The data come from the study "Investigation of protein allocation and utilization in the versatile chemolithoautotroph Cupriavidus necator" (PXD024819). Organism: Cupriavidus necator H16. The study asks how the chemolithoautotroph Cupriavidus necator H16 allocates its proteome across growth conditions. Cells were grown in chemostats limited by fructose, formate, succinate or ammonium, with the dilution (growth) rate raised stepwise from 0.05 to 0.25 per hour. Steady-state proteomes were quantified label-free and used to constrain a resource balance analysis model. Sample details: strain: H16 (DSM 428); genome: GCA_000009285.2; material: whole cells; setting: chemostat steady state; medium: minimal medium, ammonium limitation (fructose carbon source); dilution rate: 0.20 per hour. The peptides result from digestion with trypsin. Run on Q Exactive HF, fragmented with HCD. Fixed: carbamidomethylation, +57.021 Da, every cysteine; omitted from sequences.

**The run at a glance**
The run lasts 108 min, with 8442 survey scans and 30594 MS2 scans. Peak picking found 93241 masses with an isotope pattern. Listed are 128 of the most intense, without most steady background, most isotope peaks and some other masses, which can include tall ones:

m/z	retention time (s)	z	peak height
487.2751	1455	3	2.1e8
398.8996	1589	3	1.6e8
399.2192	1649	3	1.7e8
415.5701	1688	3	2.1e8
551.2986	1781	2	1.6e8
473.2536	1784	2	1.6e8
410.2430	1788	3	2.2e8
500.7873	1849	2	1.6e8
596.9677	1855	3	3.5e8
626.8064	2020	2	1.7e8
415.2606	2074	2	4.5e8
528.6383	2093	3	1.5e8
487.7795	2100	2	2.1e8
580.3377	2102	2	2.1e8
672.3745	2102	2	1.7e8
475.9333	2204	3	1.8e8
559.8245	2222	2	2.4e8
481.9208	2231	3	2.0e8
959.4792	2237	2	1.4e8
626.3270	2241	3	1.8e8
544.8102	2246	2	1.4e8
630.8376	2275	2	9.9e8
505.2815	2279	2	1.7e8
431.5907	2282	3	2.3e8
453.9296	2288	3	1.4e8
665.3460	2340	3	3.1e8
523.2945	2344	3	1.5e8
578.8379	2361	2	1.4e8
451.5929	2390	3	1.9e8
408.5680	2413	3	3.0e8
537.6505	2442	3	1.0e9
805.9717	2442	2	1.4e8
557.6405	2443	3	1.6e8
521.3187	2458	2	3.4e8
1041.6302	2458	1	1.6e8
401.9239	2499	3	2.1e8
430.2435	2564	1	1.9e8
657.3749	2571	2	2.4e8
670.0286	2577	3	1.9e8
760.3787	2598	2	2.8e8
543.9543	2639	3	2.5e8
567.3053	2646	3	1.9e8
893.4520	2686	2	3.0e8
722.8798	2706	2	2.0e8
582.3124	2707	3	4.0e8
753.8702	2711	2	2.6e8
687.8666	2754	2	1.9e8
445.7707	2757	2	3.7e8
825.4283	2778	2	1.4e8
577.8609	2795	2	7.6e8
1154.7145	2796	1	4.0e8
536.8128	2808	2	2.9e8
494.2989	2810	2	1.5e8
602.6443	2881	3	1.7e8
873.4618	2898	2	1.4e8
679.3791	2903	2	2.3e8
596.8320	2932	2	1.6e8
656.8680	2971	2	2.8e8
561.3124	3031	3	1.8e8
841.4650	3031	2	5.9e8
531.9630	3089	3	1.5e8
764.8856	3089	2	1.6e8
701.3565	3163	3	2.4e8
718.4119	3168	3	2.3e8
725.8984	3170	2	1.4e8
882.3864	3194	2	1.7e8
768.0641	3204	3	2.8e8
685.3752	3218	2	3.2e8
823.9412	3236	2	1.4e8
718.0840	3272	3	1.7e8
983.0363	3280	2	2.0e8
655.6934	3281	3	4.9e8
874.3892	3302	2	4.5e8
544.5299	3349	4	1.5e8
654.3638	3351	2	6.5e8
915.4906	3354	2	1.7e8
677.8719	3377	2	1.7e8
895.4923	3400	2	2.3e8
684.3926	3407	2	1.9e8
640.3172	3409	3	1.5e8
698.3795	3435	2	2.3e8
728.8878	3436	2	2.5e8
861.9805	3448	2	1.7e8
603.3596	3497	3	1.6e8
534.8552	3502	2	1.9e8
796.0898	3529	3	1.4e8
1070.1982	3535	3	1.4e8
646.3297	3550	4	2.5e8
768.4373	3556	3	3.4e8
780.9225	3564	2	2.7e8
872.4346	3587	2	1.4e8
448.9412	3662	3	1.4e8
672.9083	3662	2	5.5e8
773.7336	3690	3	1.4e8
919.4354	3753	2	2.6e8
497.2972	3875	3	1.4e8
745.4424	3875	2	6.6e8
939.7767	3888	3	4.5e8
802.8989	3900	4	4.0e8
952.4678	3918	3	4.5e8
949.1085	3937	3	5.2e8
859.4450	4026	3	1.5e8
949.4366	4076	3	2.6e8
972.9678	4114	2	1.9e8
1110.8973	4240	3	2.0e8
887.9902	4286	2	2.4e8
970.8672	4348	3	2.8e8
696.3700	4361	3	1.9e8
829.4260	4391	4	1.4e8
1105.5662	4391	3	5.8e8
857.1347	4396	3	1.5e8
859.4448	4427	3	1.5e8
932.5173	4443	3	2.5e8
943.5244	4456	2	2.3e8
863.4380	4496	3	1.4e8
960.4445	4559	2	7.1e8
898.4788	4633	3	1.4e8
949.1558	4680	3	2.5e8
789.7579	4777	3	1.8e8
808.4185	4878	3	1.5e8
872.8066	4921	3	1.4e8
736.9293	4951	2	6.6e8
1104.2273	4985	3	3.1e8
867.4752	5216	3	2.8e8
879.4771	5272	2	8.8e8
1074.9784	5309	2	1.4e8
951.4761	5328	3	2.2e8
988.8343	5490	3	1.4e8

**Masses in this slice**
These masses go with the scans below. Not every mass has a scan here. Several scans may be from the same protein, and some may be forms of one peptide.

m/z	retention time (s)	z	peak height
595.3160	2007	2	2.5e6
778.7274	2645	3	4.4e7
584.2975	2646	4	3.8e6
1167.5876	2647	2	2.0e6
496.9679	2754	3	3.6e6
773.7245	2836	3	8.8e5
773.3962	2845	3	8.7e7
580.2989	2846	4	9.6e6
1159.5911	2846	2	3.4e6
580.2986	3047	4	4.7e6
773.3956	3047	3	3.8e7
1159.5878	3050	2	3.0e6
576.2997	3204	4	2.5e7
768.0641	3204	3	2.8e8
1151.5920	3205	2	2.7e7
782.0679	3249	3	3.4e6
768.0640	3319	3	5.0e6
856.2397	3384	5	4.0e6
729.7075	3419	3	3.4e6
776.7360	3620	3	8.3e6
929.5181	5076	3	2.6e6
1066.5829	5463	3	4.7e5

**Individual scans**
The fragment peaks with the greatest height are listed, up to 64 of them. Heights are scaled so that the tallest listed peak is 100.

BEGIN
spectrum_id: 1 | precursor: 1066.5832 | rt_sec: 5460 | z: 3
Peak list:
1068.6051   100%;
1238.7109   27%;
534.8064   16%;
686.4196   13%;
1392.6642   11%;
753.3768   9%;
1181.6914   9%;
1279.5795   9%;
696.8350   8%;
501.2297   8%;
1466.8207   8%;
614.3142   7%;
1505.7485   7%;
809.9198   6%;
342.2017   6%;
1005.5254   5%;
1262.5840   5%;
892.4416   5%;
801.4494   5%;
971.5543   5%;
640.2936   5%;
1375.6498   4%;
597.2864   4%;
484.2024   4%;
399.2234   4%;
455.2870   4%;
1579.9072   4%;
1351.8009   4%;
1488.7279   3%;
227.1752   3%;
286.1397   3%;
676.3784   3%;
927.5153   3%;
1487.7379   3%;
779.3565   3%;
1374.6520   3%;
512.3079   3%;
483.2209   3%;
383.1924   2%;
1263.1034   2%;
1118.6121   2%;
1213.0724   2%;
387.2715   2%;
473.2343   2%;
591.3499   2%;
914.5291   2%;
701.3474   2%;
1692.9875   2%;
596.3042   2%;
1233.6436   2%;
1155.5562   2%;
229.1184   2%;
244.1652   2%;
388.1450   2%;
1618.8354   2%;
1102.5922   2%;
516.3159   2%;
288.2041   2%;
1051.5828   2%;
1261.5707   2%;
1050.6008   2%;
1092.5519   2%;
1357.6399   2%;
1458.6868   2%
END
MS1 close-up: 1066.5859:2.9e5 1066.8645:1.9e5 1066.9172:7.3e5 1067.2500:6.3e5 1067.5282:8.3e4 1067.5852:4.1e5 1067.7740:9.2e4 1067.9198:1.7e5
Peak annotations: 288.2041: y2 +LR, 387.2715: y3 +V, 516.3159: y4 +E, 686.4196: y6 +GL, 801.4494: y7 +D, 914.5291: y8 +L, 971.5543: y9 +G, 1068.6051: y10 +P, 534.8064: y10 2+, 1181.6914: y11 +L, 591.3499: y11 2+, 1238.7109: y12 +G, 1351.8009: y13 +L, 1466.8207: y14 +D, 1579.9072: y15 +L, 1692.9875: y16 +I, 388.1450: b4, 501.2297: b5 +L, 614.3142: b6 +L, 701.3474: b7 +S, 1279.5795: b12, 1392.6642: b13 +L, 1505.7485: b14 +L, 1618.8354: b15 +I, 1050.6008: y10-H2O, 1051.5828: y10-NH3, 483.2209: b5-H2O, 484.2024: b5-NH3, 596.3042: b6-H2O, 597.2864: b6-NH3, 1261.5707: b12-H2O, 1374.6520: b13-H2O, 1375.6498: b13-NH3, 1487.7379: b14-H2O, 1488.7279: b14-NH3, 473.2343: a5, 227.1752: internal-LL, 229.1184: internal-LD, 286.1397: internal-DLG, 342.2017: internal-ILD, 383.1924: internal-PGLD, 399.2234: internal-LDLG, 455.2870: internal-LILD
Proposed peptide: SADNLLSTQDYALLILDLGLPGLDGLEVLR
Certainty: 99%
Protein: Response regulator (H16_A2379, Q0K947)

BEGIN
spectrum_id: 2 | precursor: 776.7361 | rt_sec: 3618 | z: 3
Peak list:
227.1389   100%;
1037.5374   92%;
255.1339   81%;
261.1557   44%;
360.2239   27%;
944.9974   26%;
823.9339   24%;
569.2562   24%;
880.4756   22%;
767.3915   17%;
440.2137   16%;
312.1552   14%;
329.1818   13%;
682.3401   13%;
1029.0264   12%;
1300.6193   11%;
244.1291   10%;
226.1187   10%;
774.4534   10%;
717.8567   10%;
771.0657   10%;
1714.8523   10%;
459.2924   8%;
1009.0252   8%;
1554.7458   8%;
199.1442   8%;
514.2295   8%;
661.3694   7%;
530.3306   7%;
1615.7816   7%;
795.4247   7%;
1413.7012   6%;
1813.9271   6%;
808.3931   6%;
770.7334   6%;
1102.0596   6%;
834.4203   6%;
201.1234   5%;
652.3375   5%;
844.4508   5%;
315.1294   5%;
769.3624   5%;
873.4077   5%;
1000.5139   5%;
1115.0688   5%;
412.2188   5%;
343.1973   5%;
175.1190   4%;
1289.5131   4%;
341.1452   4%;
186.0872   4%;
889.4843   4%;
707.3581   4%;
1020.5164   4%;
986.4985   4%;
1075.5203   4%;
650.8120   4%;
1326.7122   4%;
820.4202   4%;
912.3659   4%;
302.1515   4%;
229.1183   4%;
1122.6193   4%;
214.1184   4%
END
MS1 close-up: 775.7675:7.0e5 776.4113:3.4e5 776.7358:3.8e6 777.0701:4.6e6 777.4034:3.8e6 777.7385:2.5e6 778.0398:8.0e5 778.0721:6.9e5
Peak annotations: 261.1557: y2 +NK, 360.2239: y3 +V, 459.2924: y4 +V, 530.3306: y5 +A, 661.3694: y6 +M, 774.4534: y7 +I, 889.4843: y8 +D, 652.3375: y11 2+ +REE, 717.8567: y12 2+ +M, 767.3915: y13 2+ +V, 823.9339: y14 2+ +L, 880.4756: y15 2+ +L, 944.9974: y16 2+ +E, 1009.0252: y17 2+ +Q, 1037.5374: y18 2+ +G, 1102.0596: y19 2+ +E, 255.1339: b2 +(+26.02)-VE, 312.1552: b3 +G, 440.2137: b4 +Q, 569.2562: b5 +E, 682.3401: b6 +L, 795.4247: b7 +L, 1554.7458: b13, 834.4203: b14 2+ +I, 244.1291: y2-NH3, 343.1973: y3-NH3, 1000.5139: y9-H2O, 1029.0264: y18-NH3 2+, 769.3624: b13-NH3 2+, 227.1389: a2, 412.2188: a4, 770.7334: precursor-H2O 3+, 771.0657: precursor-NH3 3+, 186.0872: internal-GQ, 199.1442: internal-VV, 201.1234: internal-DI-CO, 214.1184: internal-VN, 229.1183: internal-DI, 302.1515: internal-MAV, 315.1294: internal-EGQ
Proposed peptide: (+26.02)-VEGQELLVMREEDIMAVVNK
Certainty: 85%
Protein: Co-chaperonin GroES (groES, Q0KDR8)

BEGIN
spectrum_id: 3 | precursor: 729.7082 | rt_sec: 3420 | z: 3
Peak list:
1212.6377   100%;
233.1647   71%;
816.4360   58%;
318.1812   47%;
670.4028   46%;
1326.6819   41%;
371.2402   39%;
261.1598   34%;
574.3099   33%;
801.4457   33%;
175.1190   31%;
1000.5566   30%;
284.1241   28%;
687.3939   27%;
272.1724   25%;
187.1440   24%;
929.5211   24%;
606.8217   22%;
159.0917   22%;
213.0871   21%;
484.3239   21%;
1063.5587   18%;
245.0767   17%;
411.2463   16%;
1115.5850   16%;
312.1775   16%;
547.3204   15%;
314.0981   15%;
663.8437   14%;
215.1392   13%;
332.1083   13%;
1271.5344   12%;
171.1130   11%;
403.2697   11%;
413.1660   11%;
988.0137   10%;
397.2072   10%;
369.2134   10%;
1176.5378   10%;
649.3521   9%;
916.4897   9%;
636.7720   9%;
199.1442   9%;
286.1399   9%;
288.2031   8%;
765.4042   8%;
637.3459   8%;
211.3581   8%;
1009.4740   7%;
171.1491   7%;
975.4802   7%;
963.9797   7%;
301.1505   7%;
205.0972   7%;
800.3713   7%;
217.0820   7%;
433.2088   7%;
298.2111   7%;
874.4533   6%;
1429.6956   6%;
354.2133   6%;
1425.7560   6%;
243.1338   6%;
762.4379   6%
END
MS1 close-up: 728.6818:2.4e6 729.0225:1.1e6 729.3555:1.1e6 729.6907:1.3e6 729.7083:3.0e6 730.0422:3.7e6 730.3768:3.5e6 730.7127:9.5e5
Peak annotations: 175.1190: y1 +R, 312.1775: y2 +H, 411.2463: y3 +V, 574.3099: y4 +Y, 687.3939: y5 +I, 816.4360: y6 +E, 929.5211: y7 +I, 1000.5566: y8 +A, 1115.5850: y9 +D, 1212.6377: y10 +P, 606.8217: y10 2+, 1326.6819: y11 +N, 663.8437: y11 2+, 1425.7560: y12 +V, 963.9797: y17 2+, 261.1598: b2 +IF, 318.1812: b3 +G, 975.4802: b9, 233.1647: a2, 171.1130: internal-GI, 205.0972: internal-FG, 213.0871: internal-PD, 215.1392: internal-IE-CO, 217.0820: internal-ES, 243.1338: internal-IE, 245.0767: internal-DE, 284.1241: internal-PDA, 286.1399: internal-GID, 301.1505: internal-SVN, 314.0981: internal-DES-H2O, 332.1083: internal-DES, 397.2072: internal-PDAI, 433.2088: internal-FGID
Proposed peptide: IFGIDESVNPDAIEIYVHR
Certainty: 99%
Protein: Response regulator (H16_A2379, Q0K947)

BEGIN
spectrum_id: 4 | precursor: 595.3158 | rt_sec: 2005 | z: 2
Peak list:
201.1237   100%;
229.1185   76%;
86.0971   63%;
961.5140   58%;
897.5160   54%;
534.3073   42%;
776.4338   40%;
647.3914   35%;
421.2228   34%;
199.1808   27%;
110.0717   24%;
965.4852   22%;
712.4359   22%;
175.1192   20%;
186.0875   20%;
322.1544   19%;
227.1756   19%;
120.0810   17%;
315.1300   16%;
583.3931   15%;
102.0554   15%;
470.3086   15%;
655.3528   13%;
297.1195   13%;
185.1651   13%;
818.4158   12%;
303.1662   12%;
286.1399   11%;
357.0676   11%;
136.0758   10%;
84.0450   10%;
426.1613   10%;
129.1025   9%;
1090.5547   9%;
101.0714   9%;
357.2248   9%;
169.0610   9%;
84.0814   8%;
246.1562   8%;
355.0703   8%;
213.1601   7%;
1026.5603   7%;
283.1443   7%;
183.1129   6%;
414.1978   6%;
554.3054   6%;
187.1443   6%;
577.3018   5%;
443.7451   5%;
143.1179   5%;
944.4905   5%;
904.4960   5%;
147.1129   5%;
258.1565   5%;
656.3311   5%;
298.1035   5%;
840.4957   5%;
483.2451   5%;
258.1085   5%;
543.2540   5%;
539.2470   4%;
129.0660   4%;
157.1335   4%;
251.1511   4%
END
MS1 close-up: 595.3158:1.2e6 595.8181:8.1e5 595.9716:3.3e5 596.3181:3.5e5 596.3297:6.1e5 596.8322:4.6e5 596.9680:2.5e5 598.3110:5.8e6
Peak annotations: 175.1192: y1 +R, 322.1544: y2 +M(+15.99), 421.2228: y3 +V, 534.3073: y4 +L, 647.3914: y5 +L, 776.4338: y6 +E, 904.4960: y7 +Q, 961.5140: y8 +G, 1090.5547: y9 +E, 229.1185: b2 +VE, 286.1399: b3 +G, 414.1978: b4 +Q, 656.3311: b6 +EL, 258.1565: y2-CH4SO, 357.2248: y3-CH4SO, 470.3086: y4-CH4SO, 583.3931: y5-CH4SO, 712.4359: y6-CH4SO, 840.4957: y7-CH4SO, 443.7451: y7-H2O 2+, 897.5160: y8-CH4SO, 944.4905: y8-NH3, 1026.5603: y9-CH4SO, 201.1237: a2, 185.1651: internal-LV-CO, 186.0875: internal-GQ, 199.1808: internal-LL-CO, 213.1601: internal-LV, 227.1756: internal-LL, 258.1085: internal-QE, 297.1195: internal-EGQ-H2O, 315.1300: internal-EGQ, 84.0450: immonium E-H2O, 86.0971: immonium L/I, 101.0714: immonium Q, 102.0554: immonium E
Proposed peptide: VEGQELLVM(+15.99)R
Certainty: 99%
Protein: Co-chaperonin GroES (groES, Q0KDR8)

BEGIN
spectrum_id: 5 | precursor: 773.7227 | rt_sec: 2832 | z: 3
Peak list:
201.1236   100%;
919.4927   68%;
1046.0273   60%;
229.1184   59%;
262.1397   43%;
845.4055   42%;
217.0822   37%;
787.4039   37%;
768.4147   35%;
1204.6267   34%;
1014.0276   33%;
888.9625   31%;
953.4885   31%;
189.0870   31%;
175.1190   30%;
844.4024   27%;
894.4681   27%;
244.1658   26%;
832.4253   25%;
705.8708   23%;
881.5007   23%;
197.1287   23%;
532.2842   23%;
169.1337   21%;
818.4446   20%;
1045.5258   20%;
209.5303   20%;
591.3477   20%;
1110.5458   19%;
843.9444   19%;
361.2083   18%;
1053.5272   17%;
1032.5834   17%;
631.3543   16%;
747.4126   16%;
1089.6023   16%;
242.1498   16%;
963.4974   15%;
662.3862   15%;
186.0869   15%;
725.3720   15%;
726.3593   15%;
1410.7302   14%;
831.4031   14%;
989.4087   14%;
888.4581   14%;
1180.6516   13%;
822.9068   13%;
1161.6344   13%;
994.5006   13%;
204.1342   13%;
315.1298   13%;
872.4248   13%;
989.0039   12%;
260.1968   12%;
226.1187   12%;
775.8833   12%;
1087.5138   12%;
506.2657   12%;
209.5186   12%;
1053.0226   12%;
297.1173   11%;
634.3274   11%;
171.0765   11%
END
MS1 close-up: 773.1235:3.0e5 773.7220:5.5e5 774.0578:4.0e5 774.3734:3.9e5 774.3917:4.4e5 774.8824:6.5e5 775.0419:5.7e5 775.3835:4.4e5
Peak annotations: 262.1397: y2 +N(+0.98)K, 361.2083: y3 +V, 775.8833: y13 2+, 832.4253: y14 2+ +L, 888.9625: y15 2+ +L, 953.4885: y16 2+ +E, 1046.0273: y18 2+ +GQ, 1110.5458: y19 2+ +E, 229.1184: b2 +VE, 888.4581: y8-H2O, 1014.0276: y18-CH4SO 2+, 634.3274: b11-NH3 2+, 201.1236: a2, 297.1173: internal-EGQ-H2O, 315.1298: internal-EGQ
Proposed peptide: VEGQELLVMREEDIM(+15.99)AVVN(+0.98)K
Certainty: 65%
Competing matches: VEGQELLVM(+15.99)REEDIMAVVN(+0.98)K (25%)
The peaks do not settle the modification site.
Protein: Co-chaperonin GroES (groES, Q0KDR8)

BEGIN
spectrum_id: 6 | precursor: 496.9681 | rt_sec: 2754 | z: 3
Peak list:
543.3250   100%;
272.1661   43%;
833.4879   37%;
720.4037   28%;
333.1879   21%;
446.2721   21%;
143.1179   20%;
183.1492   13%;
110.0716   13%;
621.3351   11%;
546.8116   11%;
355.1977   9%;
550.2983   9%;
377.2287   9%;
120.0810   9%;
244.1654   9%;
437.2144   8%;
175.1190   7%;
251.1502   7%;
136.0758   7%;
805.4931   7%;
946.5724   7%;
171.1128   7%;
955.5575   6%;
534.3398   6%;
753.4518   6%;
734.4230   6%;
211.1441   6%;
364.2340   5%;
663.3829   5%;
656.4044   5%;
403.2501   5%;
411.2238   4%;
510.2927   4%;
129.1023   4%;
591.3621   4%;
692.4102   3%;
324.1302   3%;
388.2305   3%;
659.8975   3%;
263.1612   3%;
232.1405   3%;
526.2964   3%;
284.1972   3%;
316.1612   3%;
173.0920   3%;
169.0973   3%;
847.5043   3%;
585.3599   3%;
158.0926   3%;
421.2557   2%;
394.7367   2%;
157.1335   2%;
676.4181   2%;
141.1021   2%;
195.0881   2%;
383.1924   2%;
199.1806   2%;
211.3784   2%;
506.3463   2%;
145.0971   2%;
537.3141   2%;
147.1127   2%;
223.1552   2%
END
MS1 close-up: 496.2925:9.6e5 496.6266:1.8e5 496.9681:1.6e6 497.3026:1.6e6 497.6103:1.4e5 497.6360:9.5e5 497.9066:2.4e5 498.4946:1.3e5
Peak annotations: 175.1190: y1 +R, 232.1405: y2 +G, 333.1879: y3 +T, 446.2721: y4 +L, 543.3250: y5 +P, 272.1661: y5 2+, 656.4044: y6 +L, 955.5575: y9 +GEL, 546.8116: y10 2+ +H, 659.8975: y12 2+ +LL, 171.1128: b2 +AV, 284.1972: b3 +L, 534.3398: b5 +LH, 591.3621: b6 +G, 720.4037: b7 +E, 833.4879: b8 +L, 946.5724: b9 +L, 158.0926: y1-NH3, 316.1612: y3-NH3, 526.2964: y5-NH3, 263.1612: y5-H2O 2+, 143.1179: a2, 506.3463: a5, 692.4102: a7, 805.4931: a8, 183.1492: internal-LP-CO, 195.0881: internal-HG, 211.1441: internal-LP, 223.1552: internal-LH-CO, 251.1502: internal-LH, 324.1302: internal-HGE, 364.2340: internal-LLH, 421.2557: internal-LLHG, 437.2144: internal-LHGE, 110.0716: immonium H
Proposed peptide: AVLLHGELLPLTGR
Certainty: 99%
Protein: Response regulator (H16_A2379, Q0K947)

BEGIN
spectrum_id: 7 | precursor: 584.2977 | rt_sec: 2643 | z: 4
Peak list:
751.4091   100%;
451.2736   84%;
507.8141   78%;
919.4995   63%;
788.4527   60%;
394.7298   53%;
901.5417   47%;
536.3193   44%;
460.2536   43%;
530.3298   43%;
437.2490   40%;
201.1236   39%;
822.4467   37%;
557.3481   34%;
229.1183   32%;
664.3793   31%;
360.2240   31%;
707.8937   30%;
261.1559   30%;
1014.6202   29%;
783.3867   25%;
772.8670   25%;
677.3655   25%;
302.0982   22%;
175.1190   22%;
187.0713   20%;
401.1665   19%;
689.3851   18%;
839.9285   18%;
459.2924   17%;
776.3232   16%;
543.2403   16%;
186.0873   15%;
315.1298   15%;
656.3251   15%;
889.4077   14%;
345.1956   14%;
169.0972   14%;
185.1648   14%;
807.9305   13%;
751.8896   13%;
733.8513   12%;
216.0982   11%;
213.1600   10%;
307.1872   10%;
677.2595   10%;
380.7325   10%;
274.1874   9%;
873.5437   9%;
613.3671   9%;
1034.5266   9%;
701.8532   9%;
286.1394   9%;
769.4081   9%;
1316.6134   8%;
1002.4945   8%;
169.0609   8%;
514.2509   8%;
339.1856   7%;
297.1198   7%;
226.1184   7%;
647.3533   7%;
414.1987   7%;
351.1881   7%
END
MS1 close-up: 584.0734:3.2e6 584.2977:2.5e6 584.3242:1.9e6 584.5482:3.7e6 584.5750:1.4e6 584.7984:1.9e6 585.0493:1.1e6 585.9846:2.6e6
Relative to scan 4, the neutral mass is about 1144.54 Da heavier. Shared peaks include that scan's b2, b3, b4 and b6.
Peak annotations: 261.1559: y2 +NK, 360.2240: y3 +V, 459.2924: y4 +V, 530.3298: y5 +A, 677.3655: y6 +M(+15.99), 339.1856: y6 2+, 1034.5266: y9 +EDI, 733.8513: y12 2+ +M(+15.99)RE, 783.3867: y13 2+ +V, 839.9285: y14 2+ +L, 229.1183: b2 +VE, 286.1394: b3 +G, 414.1987: b4 +Q, 543.2403: b5 +E, 656.3251: b6 +L, 769.4081: b7 +L, 772.8670: b13 2+, 613.3671: y6-CH4SO, 307.1872: y6-CH4SO 2+, 701.8532: y12-CH4SO 2+, 807.9305: y14-CH4SO 2+, 201.1236: a2, 297.1198: internal-EGQ-H2O, 315.1298: internal-EGQ
Proposed peptide: VEGQELLVM(+15.99)REEDIM(+15.99)AVVNK
Certainty: 99%
Protein: Co-chaperonin GroES (groES, Q0KDR8)
Looks chimeric with: GHRPGLAVILVGEDPASQVYVR (4+, m/z 584.07): 175.1190: y1, 274.1874: y2, 351.1881: b3, 437.2490: y3, 536.3193: y4, 664.3793: y5, 689.3851: b7, 751.4091: y6, 788.4527: b8, 822.4467: y7, 901.5417: b9, 919.4995: y8, 1014.6202: b10

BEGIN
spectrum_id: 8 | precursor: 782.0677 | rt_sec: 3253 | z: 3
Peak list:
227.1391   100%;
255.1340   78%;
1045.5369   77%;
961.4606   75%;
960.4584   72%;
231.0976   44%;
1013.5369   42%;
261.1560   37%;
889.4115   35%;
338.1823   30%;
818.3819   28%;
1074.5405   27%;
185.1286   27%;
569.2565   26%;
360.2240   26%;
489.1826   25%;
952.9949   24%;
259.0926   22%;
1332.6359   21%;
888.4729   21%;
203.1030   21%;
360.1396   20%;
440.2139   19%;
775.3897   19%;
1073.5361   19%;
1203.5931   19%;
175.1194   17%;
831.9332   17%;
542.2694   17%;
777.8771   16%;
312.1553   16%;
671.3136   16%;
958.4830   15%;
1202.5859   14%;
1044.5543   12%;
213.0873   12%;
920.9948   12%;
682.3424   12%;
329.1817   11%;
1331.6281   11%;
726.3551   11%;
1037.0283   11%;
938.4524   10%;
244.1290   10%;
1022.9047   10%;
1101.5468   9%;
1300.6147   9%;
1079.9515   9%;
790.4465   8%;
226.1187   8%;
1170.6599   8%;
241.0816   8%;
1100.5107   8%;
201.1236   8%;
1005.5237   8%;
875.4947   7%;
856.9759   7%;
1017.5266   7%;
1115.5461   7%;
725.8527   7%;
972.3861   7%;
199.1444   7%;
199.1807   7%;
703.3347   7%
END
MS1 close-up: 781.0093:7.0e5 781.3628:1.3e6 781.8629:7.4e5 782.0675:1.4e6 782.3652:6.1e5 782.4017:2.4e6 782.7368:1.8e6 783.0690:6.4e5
Against scan 7, this peptide measures about 10.02 Da heavier. Shared peaks include that scan's y2 and y3. Moved by the same mass, divided by the ion's charge: that scan's b13 2+ to 777.8771.
Peak annotations: 261.1560: y2 +NK, 360.2240: y3 +V, 790.4465: y7, 725.8527: y12 2+, 775.3897: y13 2+ +V, 831.9332: y14 2+ +L, 888.4729: y15 2+ +L, 952.9949: y16 2+ +E, 1045.5369: y18 2+ +GQ, 255.1340: b2 +(+26.02)-VE, 312.1553: b3 +G, 440.2139: b4 +Q, 569.2565: b5 +E, 682.3424: b6 +L, 777.8771: b13 2+, 244.1290: y2-NH3, 920.9948: y16-CH4SO 2+, 1013.5369: y18-CH4SO 2+, 1037.0283: y18-NH3 2+, 1101.5468: y19-NH3 2+, 227.1391: a2, 726.3551: y12 2+ isotope
Proposed peptide: (+26.02)-VEGQELLVMREEDIM(+15.99)AVVNK
Certainty: 80%
Protein: Co-chaperonin GroES (groES, Q0KDR8), if the peptide is right

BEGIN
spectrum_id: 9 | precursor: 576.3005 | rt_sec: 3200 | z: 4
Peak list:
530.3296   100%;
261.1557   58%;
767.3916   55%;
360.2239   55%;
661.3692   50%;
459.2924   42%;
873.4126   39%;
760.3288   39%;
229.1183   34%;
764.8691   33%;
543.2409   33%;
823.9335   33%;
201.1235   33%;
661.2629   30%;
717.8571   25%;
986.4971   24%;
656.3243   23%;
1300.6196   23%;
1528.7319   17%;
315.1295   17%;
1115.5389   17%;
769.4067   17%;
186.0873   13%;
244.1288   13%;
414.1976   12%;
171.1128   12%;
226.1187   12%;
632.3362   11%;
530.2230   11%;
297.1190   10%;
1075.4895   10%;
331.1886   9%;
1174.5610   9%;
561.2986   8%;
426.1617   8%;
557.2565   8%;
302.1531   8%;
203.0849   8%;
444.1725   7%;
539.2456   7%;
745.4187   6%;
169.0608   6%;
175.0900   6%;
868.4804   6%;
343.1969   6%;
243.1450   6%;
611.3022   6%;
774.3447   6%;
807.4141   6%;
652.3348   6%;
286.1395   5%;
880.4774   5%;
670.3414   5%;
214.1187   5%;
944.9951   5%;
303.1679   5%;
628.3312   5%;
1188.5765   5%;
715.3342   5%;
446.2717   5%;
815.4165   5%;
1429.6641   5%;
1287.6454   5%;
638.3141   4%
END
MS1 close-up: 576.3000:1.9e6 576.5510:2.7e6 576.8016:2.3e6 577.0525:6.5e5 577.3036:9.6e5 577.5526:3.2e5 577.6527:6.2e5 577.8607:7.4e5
Relative to scan 2, the neutral mass is about 26.01 Da lighter. The peaks in common include scan 2's y5, y6, y11 2+, y12 2+, y13 2+, y14 2+, y15 2+ and y16 2+. Shifted by that mass: that scan's b2 to 229.1183, b3 to 286.1395, b4 to 414.1976, b5 to 543.2409, b6 to 656.3243.
Peak annotations: 261.1557: y2 +NK, 360.2239: y3 +V, 459.2924: y4 +V, 530.3296: y5 +A, 661.3692: y6 +M, 331.1886: y6 2+, 652.3348: y11 2+, 717.8571: y12 2+ +M, 767.3916: y13 2+ +V, 823.9335: y14 2+ +L, 880.4774: y15 2+ +L, 944.9951: y16 2+ +E, 229.1183: b2 +VE, 286.1395: b3 +G, 414.1976: b4 +Q, 543.2409: b5 +E, 656.3243: b6 +L, 769.4067: b7 +L, 868.4804: b8 +V, 1528.7319: b13, 764.8691: b13 2+, 243.1450: y2-H2O, 244.1288: y2-NH3, 343.1969: y3-NH3, 815.4165: y14-NH3 2+, 638.3141: b6-H2O, 201.1235: a2, 628.3312: a6, 171.1128: internal-AV, 175.0900: internal-MA-CO, 186.0873: internal-GQ, 203.0849: internal-MA, 214.1187: internal-VN, 297.1190: internal-EGQ-H2O, 302.1531: internal-MAV, 315.1295: internal-EGQ, 444.1725: internal-EGQE, 530.2230: internal-REED
Proposed peptide: VEGQELLVMREEDIMAVVNK
Certainty: 99%
Protein: Co-chaperonin GroES (groES, Q0KDR8)

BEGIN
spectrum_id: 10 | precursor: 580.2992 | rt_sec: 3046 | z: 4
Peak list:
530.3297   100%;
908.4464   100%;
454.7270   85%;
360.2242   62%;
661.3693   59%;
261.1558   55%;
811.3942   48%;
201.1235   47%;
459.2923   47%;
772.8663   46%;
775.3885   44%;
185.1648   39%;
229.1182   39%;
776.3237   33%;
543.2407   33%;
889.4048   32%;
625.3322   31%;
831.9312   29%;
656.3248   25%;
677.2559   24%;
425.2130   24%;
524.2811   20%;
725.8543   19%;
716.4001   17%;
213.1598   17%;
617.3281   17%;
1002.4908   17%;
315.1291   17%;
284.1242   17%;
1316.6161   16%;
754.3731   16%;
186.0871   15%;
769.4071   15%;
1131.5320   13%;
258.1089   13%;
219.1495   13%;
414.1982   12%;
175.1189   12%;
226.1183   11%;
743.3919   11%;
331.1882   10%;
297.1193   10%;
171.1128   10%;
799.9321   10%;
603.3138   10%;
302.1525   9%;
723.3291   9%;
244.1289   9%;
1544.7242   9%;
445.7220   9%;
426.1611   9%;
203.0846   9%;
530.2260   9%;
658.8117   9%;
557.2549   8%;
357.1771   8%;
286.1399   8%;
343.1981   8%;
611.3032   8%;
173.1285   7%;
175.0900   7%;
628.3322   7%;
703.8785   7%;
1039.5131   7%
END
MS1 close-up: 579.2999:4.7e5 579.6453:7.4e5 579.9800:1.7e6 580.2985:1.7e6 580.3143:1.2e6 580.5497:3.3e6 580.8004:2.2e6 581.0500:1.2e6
Compared with scan 7, this peptide measures about 15.99 Da lighter. The peaks in common include that scan's b5, b6, b7, b13 2+, y2, y3, y4 and y5. Shifted by that mass, divided by the ion's charge: scan 7's y6 to 661.3693, y6 2+ to 331.1882, y12 2+ to 725.8543, y13 2+ to 775.3885, y14 2+ to 831.9312.
Peak annotations: 261.1558: y2 +NK, 360.2242: y3 +V, 459.2923: y4 +V, 530.3297: y5 +A, 661.3693: y6 +M, 331.1882: y6 2+, 725.8543: y12 2+, 775.3885: y13 2+ +V, 831.9312: y14 2+ +L, 229.1182: b2 +VE, 286.1399: b3 +G, 414.1982: b4 +Q, 543.2407: b5 +E, 656.3248: b6 +L, 769.4071: b7 +L, 1544.7242: b13, 772.8663: b13 2+, 244.1289: y2-NH3, 343.1981: y3-NH3, 743.3919: y13-CH4SO 2+, 799.9321: y14-CH4SO 2+, 201.1235: a2, 628.3322: a6, 171.1128: internal-AV, 175.0900: internal-MA-CO, 186.0871: internal-GQ, 203.0846: internal-MA, 258.1089: internal-QE, 297.1193: internal-EGQ-H2O, 302.1525: internal-MAV, 315.1291: internal-EGQ
Proposed peptide: VEGQELLVM(+15.99)REEDIMAVVNK
Certainty: 99%
Protein: Co-chaperonin GroES (groES, Q0KDR8)
Looks chimeric with: VIFVEGALPGETVSYR (3+, m/z 579.65): 175.1189: y1, 213.1598: b2, 425.2130: y3, 524.2811: y4, 625.3322: y5, 716.4001: b7, 754.3731: y6, 811.3942: y7, 908.4464: y8

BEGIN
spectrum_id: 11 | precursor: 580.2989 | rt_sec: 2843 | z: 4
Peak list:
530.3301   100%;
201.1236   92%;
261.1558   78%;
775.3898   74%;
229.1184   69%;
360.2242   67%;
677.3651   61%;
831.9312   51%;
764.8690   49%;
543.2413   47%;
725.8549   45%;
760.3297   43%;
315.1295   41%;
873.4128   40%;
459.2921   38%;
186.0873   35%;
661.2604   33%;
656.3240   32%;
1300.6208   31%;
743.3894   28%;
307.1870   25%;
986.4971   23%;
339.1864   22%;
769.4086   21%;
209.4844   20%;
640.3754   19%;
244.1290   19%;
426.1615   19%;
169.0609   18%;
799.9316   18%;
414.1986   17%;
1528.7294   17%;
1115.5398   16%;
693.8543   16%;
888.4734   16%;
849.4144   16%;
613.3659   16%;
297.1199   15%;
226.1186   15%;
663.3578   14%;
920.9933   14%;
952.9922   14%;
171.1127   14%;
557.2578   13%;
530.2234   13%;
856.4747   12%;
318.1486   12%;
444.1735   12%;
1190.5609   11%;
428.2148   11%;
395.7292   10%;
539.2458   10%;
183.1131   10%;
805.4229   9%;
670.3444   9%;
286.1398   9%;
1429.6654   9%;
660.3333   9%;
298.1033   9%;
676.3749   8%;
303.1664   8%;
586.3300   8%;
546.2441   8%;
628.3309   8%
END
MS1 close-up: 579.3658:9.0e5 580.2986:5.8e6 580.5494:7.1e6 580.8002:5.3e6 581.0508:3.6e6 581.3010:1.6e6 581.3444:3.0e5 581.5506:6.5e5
The same precursor as scan 10, but 3 min earlier. A modification may sit on another residue here, which would move the fragments between the two sites. Shared peaks include that scan's b7, y2, y3, y4, y5, y12 2+, y13 2+ and y14 2+.
Peak annotations: 261.1558: y2 +NK, 360.2242: y3 +V, 459.2921: y4 +V, 530.3301: y5 +A, 677.3651: y6 +M(+15.99), 339.1864: y6 2+, 395.7292: y7 2+ +I, 660.3333: y11 2+, 725.8549: y12 2+ +M, 775.3898: y13 2+ +V, 831.9312: y14 2+ +L, 888.4734: y15 2+ +L, 952.9922: y16 2+ +E, 229.1184: b2 +VE, 286.1398: b3 +G, 414.1986: b4 +Q, 543.2413: b5 +E, 656.3240: b6 +L, 769.4086: b7 +L, 1528.7294: b13, 764.8690: b13 2+, 244.1290: y2-NH3, 613.3659: y6-CH4SO, 307.1870: y6-CH4SO 2+, 693.8543: y12-CH4SO 2+, 743.3894: y13-CH4SO 2+, 799.9316: y14-CH4SO 2+, 856.4747: y15-CH4SO 2+, 920.9933: y16-CH4SO 2+, 201.1236: a2, 628.3309: a6, 171.1127: internal-AV, 186.0873: internal-GQ, 297.1199: internal-EGQ-H2O, 315.1295: internal-EGQ, 318.1486: internal-M(+15.99)AV, 428.2148: internal-GQEL, 444.1735: internal-EGQE, 530.2234: internal-REED
Proposed peptide: VEGQELLVMREEDIM(+15.99)AVVNK
Certainty: 99%
Protein: Co-chaperonin GroES (groES, Q0KDR8)

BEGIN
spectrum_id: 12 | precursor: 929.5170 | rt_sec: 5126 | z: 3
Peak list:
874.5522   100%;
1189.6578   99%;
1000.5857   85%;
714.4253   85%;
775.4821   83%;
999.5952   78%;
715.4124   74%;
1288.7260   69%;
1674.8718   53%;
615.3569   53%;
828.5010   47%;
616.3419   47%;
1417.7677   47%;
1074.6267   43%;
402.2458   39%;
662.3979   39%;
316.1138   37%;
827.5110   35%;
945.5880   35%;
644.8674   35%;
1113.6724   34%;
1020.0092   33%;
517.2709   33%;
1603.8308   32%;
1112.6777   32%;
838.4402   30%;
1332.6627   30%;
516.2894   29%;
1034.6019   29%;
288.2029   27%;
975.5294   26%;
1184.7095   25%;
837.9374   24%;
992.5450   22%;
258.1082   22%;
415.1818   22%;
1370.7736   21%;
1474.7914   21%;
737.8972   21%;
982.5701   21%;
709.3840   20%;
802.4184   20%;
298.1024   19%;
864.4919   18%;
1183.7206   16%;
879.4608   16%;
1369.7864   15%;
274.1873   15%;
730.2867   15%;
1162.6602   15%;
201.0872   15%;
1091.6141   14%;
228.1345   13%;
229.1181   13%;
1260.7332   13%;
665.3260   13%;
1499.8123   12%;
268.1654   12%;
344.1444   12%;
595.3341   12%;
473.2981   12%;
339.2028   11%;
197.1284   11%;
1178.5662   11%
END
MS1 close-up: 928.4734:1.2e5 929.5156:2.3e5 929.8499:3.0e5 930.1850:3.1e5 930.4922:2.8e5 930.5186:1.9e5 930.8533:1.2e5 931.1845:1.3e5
Peak annotations: -
Proposed peptide: no peptide assigned

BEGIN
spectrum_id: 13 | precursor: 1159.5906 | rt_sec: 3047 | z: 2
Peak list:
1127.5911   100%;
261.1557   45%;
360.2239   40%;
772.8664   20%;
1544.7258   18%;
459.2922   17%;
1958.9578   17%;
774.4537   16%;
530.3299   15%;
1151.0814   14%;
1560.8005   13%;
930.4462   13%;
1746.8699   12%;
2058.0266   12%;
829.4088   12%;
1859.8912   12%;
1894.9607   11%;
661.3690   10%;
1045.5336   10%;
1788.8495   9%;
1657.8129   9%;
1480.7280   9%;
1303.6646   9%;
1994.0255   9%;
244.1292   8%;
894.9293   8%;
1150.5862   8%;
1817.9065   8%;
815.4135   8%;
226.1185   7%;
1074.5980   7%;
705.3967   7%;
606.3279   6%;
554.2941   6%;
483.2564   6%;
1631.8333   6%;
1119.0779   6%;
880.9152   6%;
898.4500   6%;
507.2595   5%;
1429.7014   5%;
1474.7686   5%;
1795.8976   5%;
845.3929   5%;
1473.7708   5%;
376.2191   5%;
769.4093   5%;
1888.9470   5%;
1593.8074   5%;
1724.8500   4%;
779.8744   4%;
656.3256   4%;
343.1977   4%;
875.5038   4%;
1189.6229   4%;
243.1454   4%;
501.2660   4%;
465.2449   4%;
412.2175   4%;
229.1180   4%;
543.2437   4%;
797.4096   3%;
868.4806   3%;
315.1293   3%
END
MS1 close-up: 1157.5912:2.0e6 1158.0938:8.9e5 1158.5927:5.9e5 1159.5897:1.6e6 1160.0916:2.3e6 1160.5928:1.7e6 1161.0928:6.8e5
The same neutral mass as scan 11, in a different charge state, but 3 min later. A modification may sit on another residue here, which would move the fragments between the two sites. The peaks in common include scan 11's b2, b5, b6, b7, y2, y3, y4 and y5.
Peak annotations: 261.1557: y2 +NK, 360.2239: y3 +V, 459.2922: y4 +V, 530.3299: y5 +A, 661.3690: y6 +M, 774.4537: y7 +I, 1303.6646: y11, 1045.5336: y18 2+, 229.1180: b2 +VE, 543.2437: b5 +GQE, 656.3256: b6 +L, 769.4093: b7 +L, 868.4806: b8 +V, 1429.7014: b12, 1544.7258: b13 +D, 772.8664: b13 2+, 1657.8129: b14 +I, 829.4088: b14 2+, 1788.8495: b15 +M, 894.9293: b15 2+, 1859.8912: b16 +A, 930.4462: b16 2+, 1958.9578: b17 +V, 2058.0266: b18 +V, 243.1454: y2-H2O, 244.1292: y2-NH3, 343.1977: y3-NH3, 1480.7280: b13-CH4SO, 1593.8074: b14-CH4SO, 1724.8500: b15-CH4SO, 1795.8976: b16-CH4SO, 1894.9607: b17-CH4SO, 1994.0255: b18-CH4SO, 1127.5911: precursor-CH4SO 2+, 1150.5862: precursor-H2O 2+, 1151.0814: precursor-NH3 2+, 315.1293: internal-EGQ
Proposed peptide: VEGQELLVM(+15.99)REEDIMAVVNK
Certainty: 99%
Protein: Co-chaperonin GroES (groES, Q0KDR8)

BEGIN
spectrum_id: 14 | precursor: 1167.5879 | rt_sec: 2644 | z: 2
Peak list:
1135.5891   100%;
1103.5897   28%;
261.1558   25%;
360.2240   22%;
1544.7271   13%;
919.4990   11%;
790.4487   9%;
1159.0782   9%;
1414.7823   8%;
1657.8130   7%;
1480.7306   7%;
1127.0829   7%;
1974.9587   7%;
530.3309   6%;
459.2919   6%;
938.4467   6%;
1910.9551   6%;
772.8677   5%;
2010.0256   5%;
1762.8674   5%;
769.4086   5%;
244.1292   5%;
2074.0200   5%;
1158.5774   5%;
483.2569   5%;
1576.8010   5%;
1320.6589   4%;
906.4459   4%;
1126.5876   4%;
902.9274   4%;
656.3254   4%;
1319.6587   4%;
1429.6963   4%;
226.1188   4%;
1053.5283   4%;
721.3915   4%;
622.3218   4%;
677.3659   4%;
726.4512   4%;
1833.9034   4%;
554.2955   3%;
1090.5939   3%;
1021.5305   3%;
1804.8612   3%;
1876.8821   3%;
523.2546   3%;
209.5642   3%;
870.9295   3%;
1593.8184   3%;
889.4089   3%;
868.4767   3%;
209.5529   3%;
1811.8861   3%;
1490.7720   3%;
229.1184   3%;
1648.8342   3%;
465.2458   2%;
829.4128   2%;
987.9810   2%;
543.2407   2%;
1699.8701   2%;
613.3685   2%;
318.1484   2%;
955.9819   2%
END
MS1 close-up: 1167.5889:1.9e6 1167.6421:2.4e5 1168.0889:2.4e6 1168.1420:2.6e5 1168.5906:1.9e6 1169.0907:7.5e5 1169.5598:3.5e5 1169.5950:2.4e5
The same neutral mass as scan 7, at another charge and at about the same time. The peaks in common include scan 7's b6, b7, b13 2+, y2, y3, y4, y5 and y6.
Peak annotations: 261.1558: y2 +NK, 360.2240: y3 +V, 459.2919: y4 +V, 530.3309: y5 +A, 677.3659: y6 +M(+15.99), 790.4487: y7 +I, 1319.6587: y11, 1053.5283: y18 2+, 229.1184: b2 +VE, 543.2407: b5 +GQE, 656.3254: b6 +L, 769.4086: b7 +L, 868.4767: b8 +V, 1429.6963: b12, 1544.7271: b13 +D, 772.8677: b13 2+, 1657.8130: b14 +I, 829.4128: b14 2+, 1804.8612: b15 +M(+15.99), 902.9274: b15 2+, 938.4467: b16 2+ +A, 1974.9587: b17 +V, 987.9810: b17 2+, 2074.0200: b18 +V, 244.1292: y2-NH3, 613.3685: y6-CH4SO, 726.4512: y7-CH4SO, 1021.5305: y18-CH4SO 2+, 1480.7306: b13-CH4SO, 1593.8184: b14-CH4SO, 1811.8861: b16-CH4SO, 1910.9551: b17-CH4SO, 2010.0256: b18-CH4SO, 1135.5891: precursor-CH4SO 2+, 1158.5774: precursor-H2O 2+, 1159.0782: precursor-NH3 2+, 318.1484: internal-M(+15.99)AV, 1320.6589: y11 isotope
Proposed peptide: VEGQELLVM(+15.99)REEDIM(+15.99)AVVNK
Certainty: 99%
Protein: Co-chaperonin GroES (groES, Q0KDR8)

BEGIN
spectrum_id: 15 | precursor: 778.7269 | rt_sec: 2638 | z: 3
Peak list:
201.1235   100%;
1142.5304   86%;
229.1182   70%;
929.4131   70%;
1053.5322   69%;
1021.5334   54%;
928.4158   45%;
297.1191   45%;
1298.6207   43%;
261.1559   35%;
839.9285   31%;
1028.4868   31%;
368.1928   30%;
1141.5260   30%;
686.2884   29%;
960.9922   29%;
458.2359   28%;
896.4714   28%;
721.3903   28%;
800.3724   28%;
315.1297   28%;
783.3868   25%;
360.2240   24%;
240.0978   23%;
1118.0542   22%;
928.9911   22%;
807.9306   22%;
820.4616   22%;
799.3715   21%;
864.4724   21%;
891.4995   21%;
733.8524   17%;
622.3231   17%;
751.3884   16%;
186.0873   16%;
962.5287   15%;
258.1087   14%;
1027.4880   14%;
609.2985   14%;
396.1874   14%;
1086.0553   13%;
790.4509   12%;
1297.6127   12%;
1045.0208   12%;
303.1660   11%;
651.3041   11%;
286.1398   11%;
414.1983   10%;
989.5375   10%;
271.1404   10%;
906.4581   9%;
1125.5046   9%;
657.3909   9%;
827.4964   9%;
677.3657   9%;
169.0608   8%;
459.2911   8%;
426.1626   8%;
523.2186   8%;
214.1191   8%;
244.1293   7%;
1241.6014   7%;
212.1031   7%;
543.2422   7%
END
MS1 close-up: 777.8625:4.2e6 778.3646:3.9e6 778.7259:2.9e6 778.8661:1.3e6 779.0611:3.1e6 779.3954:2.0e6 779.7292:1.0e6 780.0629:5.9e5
Same neutral mass as scan 14, at another charge and at about the same time. Shared peaks include that scan's b2, b5, y2, y3, y4, y6, y7 and y18 2+.
Peak annotations: 261.1559: y2 +NK, 360.2240: y3 +V, 459.2911: y4 +V, 677.3657: y6 +M(+15.99)A, 790.4509: y7 +I, 733.8524: y12 2+, 783.3868: y13 2+ +V, 839.9285: y14 2+ +L, 896.4714: y15 2+ +L, 960.9922: y16 2+ +E, 1053.5322: y18 2+ +GQ, 1118.0542: y19 2+ +E, 229.1182: b2 +VE, 286.1398: b3 +G, 414.1983: b4 +Q, 543.2422: b5 +E, 244.1293: y2-NH3, 751.3884: y13-CH4SO 2+, 807.9306: y14-CH4SO 2+, 864.4724: y15-CH4SO 2+, 928.9911: y16-CH4SO 2+, 1021.5334: y18-CH4SO 2+, 1045.0208: y18-NH3 2+, 1086.0553: y19-CH4SO 2+, 396.1874: b4-H2O, 201.1235: a2, 297.1191: internal-EGQ-H2O, 315.1297: internal-EGQ
Proposed peptide: VEGQELLVM(+15.99)REEDIM(+15.99)AVVNK
Certainty: 99%
Protein: Co-chaperonin GroES (groES, Q0KDR8)

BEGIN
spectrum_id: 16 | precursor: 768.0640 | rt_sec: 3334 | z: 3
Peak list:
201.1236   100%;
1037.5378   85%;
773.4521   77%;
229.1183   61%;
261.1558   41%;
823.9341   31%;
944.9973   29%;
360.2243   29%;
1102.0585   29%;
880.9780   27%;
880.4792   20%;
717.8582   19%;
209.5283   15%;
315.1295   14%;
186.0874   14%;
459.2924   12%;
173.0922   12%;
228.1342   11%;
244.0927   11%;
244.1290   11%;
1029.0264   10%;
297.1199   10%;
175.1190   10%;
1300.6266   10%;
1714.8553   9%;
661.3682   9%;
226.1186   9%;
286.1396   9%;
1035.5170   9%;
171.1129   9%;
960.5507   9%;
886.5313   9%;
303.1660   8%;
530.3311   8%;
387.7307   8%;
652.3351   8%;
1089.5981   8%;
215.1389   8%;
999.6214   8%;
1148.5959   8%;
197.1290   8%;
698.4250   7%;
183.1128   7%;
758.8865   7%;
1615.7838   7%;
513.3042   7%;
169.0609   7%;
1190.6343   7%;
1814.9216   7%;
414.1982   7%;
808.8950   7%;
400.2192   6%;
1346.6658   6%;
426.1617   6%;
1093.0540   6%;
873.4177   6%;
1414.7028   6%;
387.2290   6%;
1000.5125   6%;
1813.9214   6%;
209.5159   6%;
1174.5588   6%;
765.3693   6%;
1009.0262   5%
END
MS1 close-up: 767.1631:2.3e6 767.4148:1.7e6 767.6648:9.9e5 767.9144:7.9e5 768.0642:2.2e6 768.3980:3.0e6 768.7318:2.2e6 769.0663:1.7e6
The same neutral mass as scan 9, in a different charge state, but 2 min later. The peaks in common include scan 9's y4, y5, y6, y11 2+, y12 2+, y14 2+, y15 2+ and y16 2+.
Peak annotations: 261.1558: y2 +NK, 360.2243: y3 +V, 459.2924: y4 +V, 530.3311: y5 +A, 661.3682: y6 +M, 387.7307: y7 2+ +I, 652.3351: y11 2+, 717.8582: y12 2+ +M, 823.9341: y14 2+ +LV, 880.4792: y15 2+ +L, 944.9973: y16 2+ +E, 1009.0262: y17 2+ +Q, 1037.5378: y18 2+ +G, 1102.0585: y19 2+ +E, 229.1183: b2 +VE, 286.1396: b3 +G, 414.1982: b4 +Q, 244.1290: y2-NH3, 513.3042: y5-NH3, 1000.5125: y9-H2O, 1029.0264: y18-NH3 2+, 1093.0540: y19-H2O 2+, 201.1236: a2, 171.1129: internal-AV, 186.0874: internal-GQ, 297.1199: internal-EGQ-H2O, 315.1295: internal-EGQ, 880.9780: y15 2+ isotope
Proposed peptide: VEGQELLVMREEDIMAVVNK
Certainty: 99%
Protein: Co-chaperonin GroES (groES, Q0KDR8)

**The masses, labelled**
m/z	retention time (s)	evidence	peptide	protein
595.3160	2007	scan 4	VEGQELLVM(+15.99)R	groES
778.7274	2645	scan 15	VEGQELLVM(+15.99)REEDIM(+15.99)AVVNK	groES
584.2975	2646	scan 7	VEGQELLVM(+15.99)REEDIM(+15.99)AVVNK	groES
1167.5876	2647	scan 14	VEGQELLVM(+15.99)REEDIM(+15.99)AVVNK	groES
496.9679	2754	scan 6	AVLLHGELLPLTGR	Response regulator (Q0K947)
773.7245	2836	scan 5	VEGQELLVMREEDIM(+15.99)AVVN(+0.98)K (site uncertain)	groES
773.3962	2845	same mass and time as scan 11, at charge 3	VEGQELLVMREEDIM(+15.99)AVVNK	groES
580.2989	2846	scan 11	VEGQELLVMREEDIM(+15.99)AVVNK	groES
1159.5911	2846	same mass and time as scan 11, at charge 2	VEGQELLVMREEDIM(+15.99)AVVNK	groES
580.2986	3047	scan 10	VEGQELLVM(+15.99)REEDIMAVVNK	groES
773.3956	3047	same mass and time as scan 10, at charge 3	VEGQELLVM(+15.99)REEDIMAVVNK	groES
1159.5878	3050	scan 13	VEGQELLVM(+15.99)REEDIMAVVNK	groES
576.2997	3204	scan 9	VEGQELLVMREEDIMAVVNK	groES
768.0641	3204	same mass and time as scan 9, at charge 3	VEGQELLVMREEDIMAVVNK	groES
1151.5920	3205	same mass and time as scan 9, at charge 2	VEGQELLVMREEDIMAVVNK	groES
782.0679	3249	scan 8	(+26.02)-VEGQELLVMREEDIM(+15.99)AVVNK (uncertain)	groES, if the peptide is right
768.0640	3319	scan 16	VEGQELLVMREEDIMAVVNK	groES
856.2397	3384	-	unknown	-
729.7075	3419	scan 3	IFGIDESVNPDAIEIYVHR	Response regulator (Q0K947)
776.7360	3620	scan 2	(+26.02)-VEGQELLVMREEDIMAVVNK	groES
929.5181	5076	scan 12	unknown	-
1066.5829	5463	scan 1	SADNLLSTQDYALLILDLGLPGLDGLEVLR	Response regulator (Q0K947)

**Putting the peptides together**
- Scans 1, 3 and 6: 3 peptides of Response regulator (H16_A2379, Q0K947). These scans cover residues 35-64, 140-153 and 178-196 of its 224 residues.
- Scans 2, 4, 5, 7, 9, 10, 11, 13, 14, 15 and 16: 2 peptides of Co-chaperonin GroES (groES, Q0KDR8). These scans cover residues 77-96 of its 96 residues. Scan 8 may belong here too.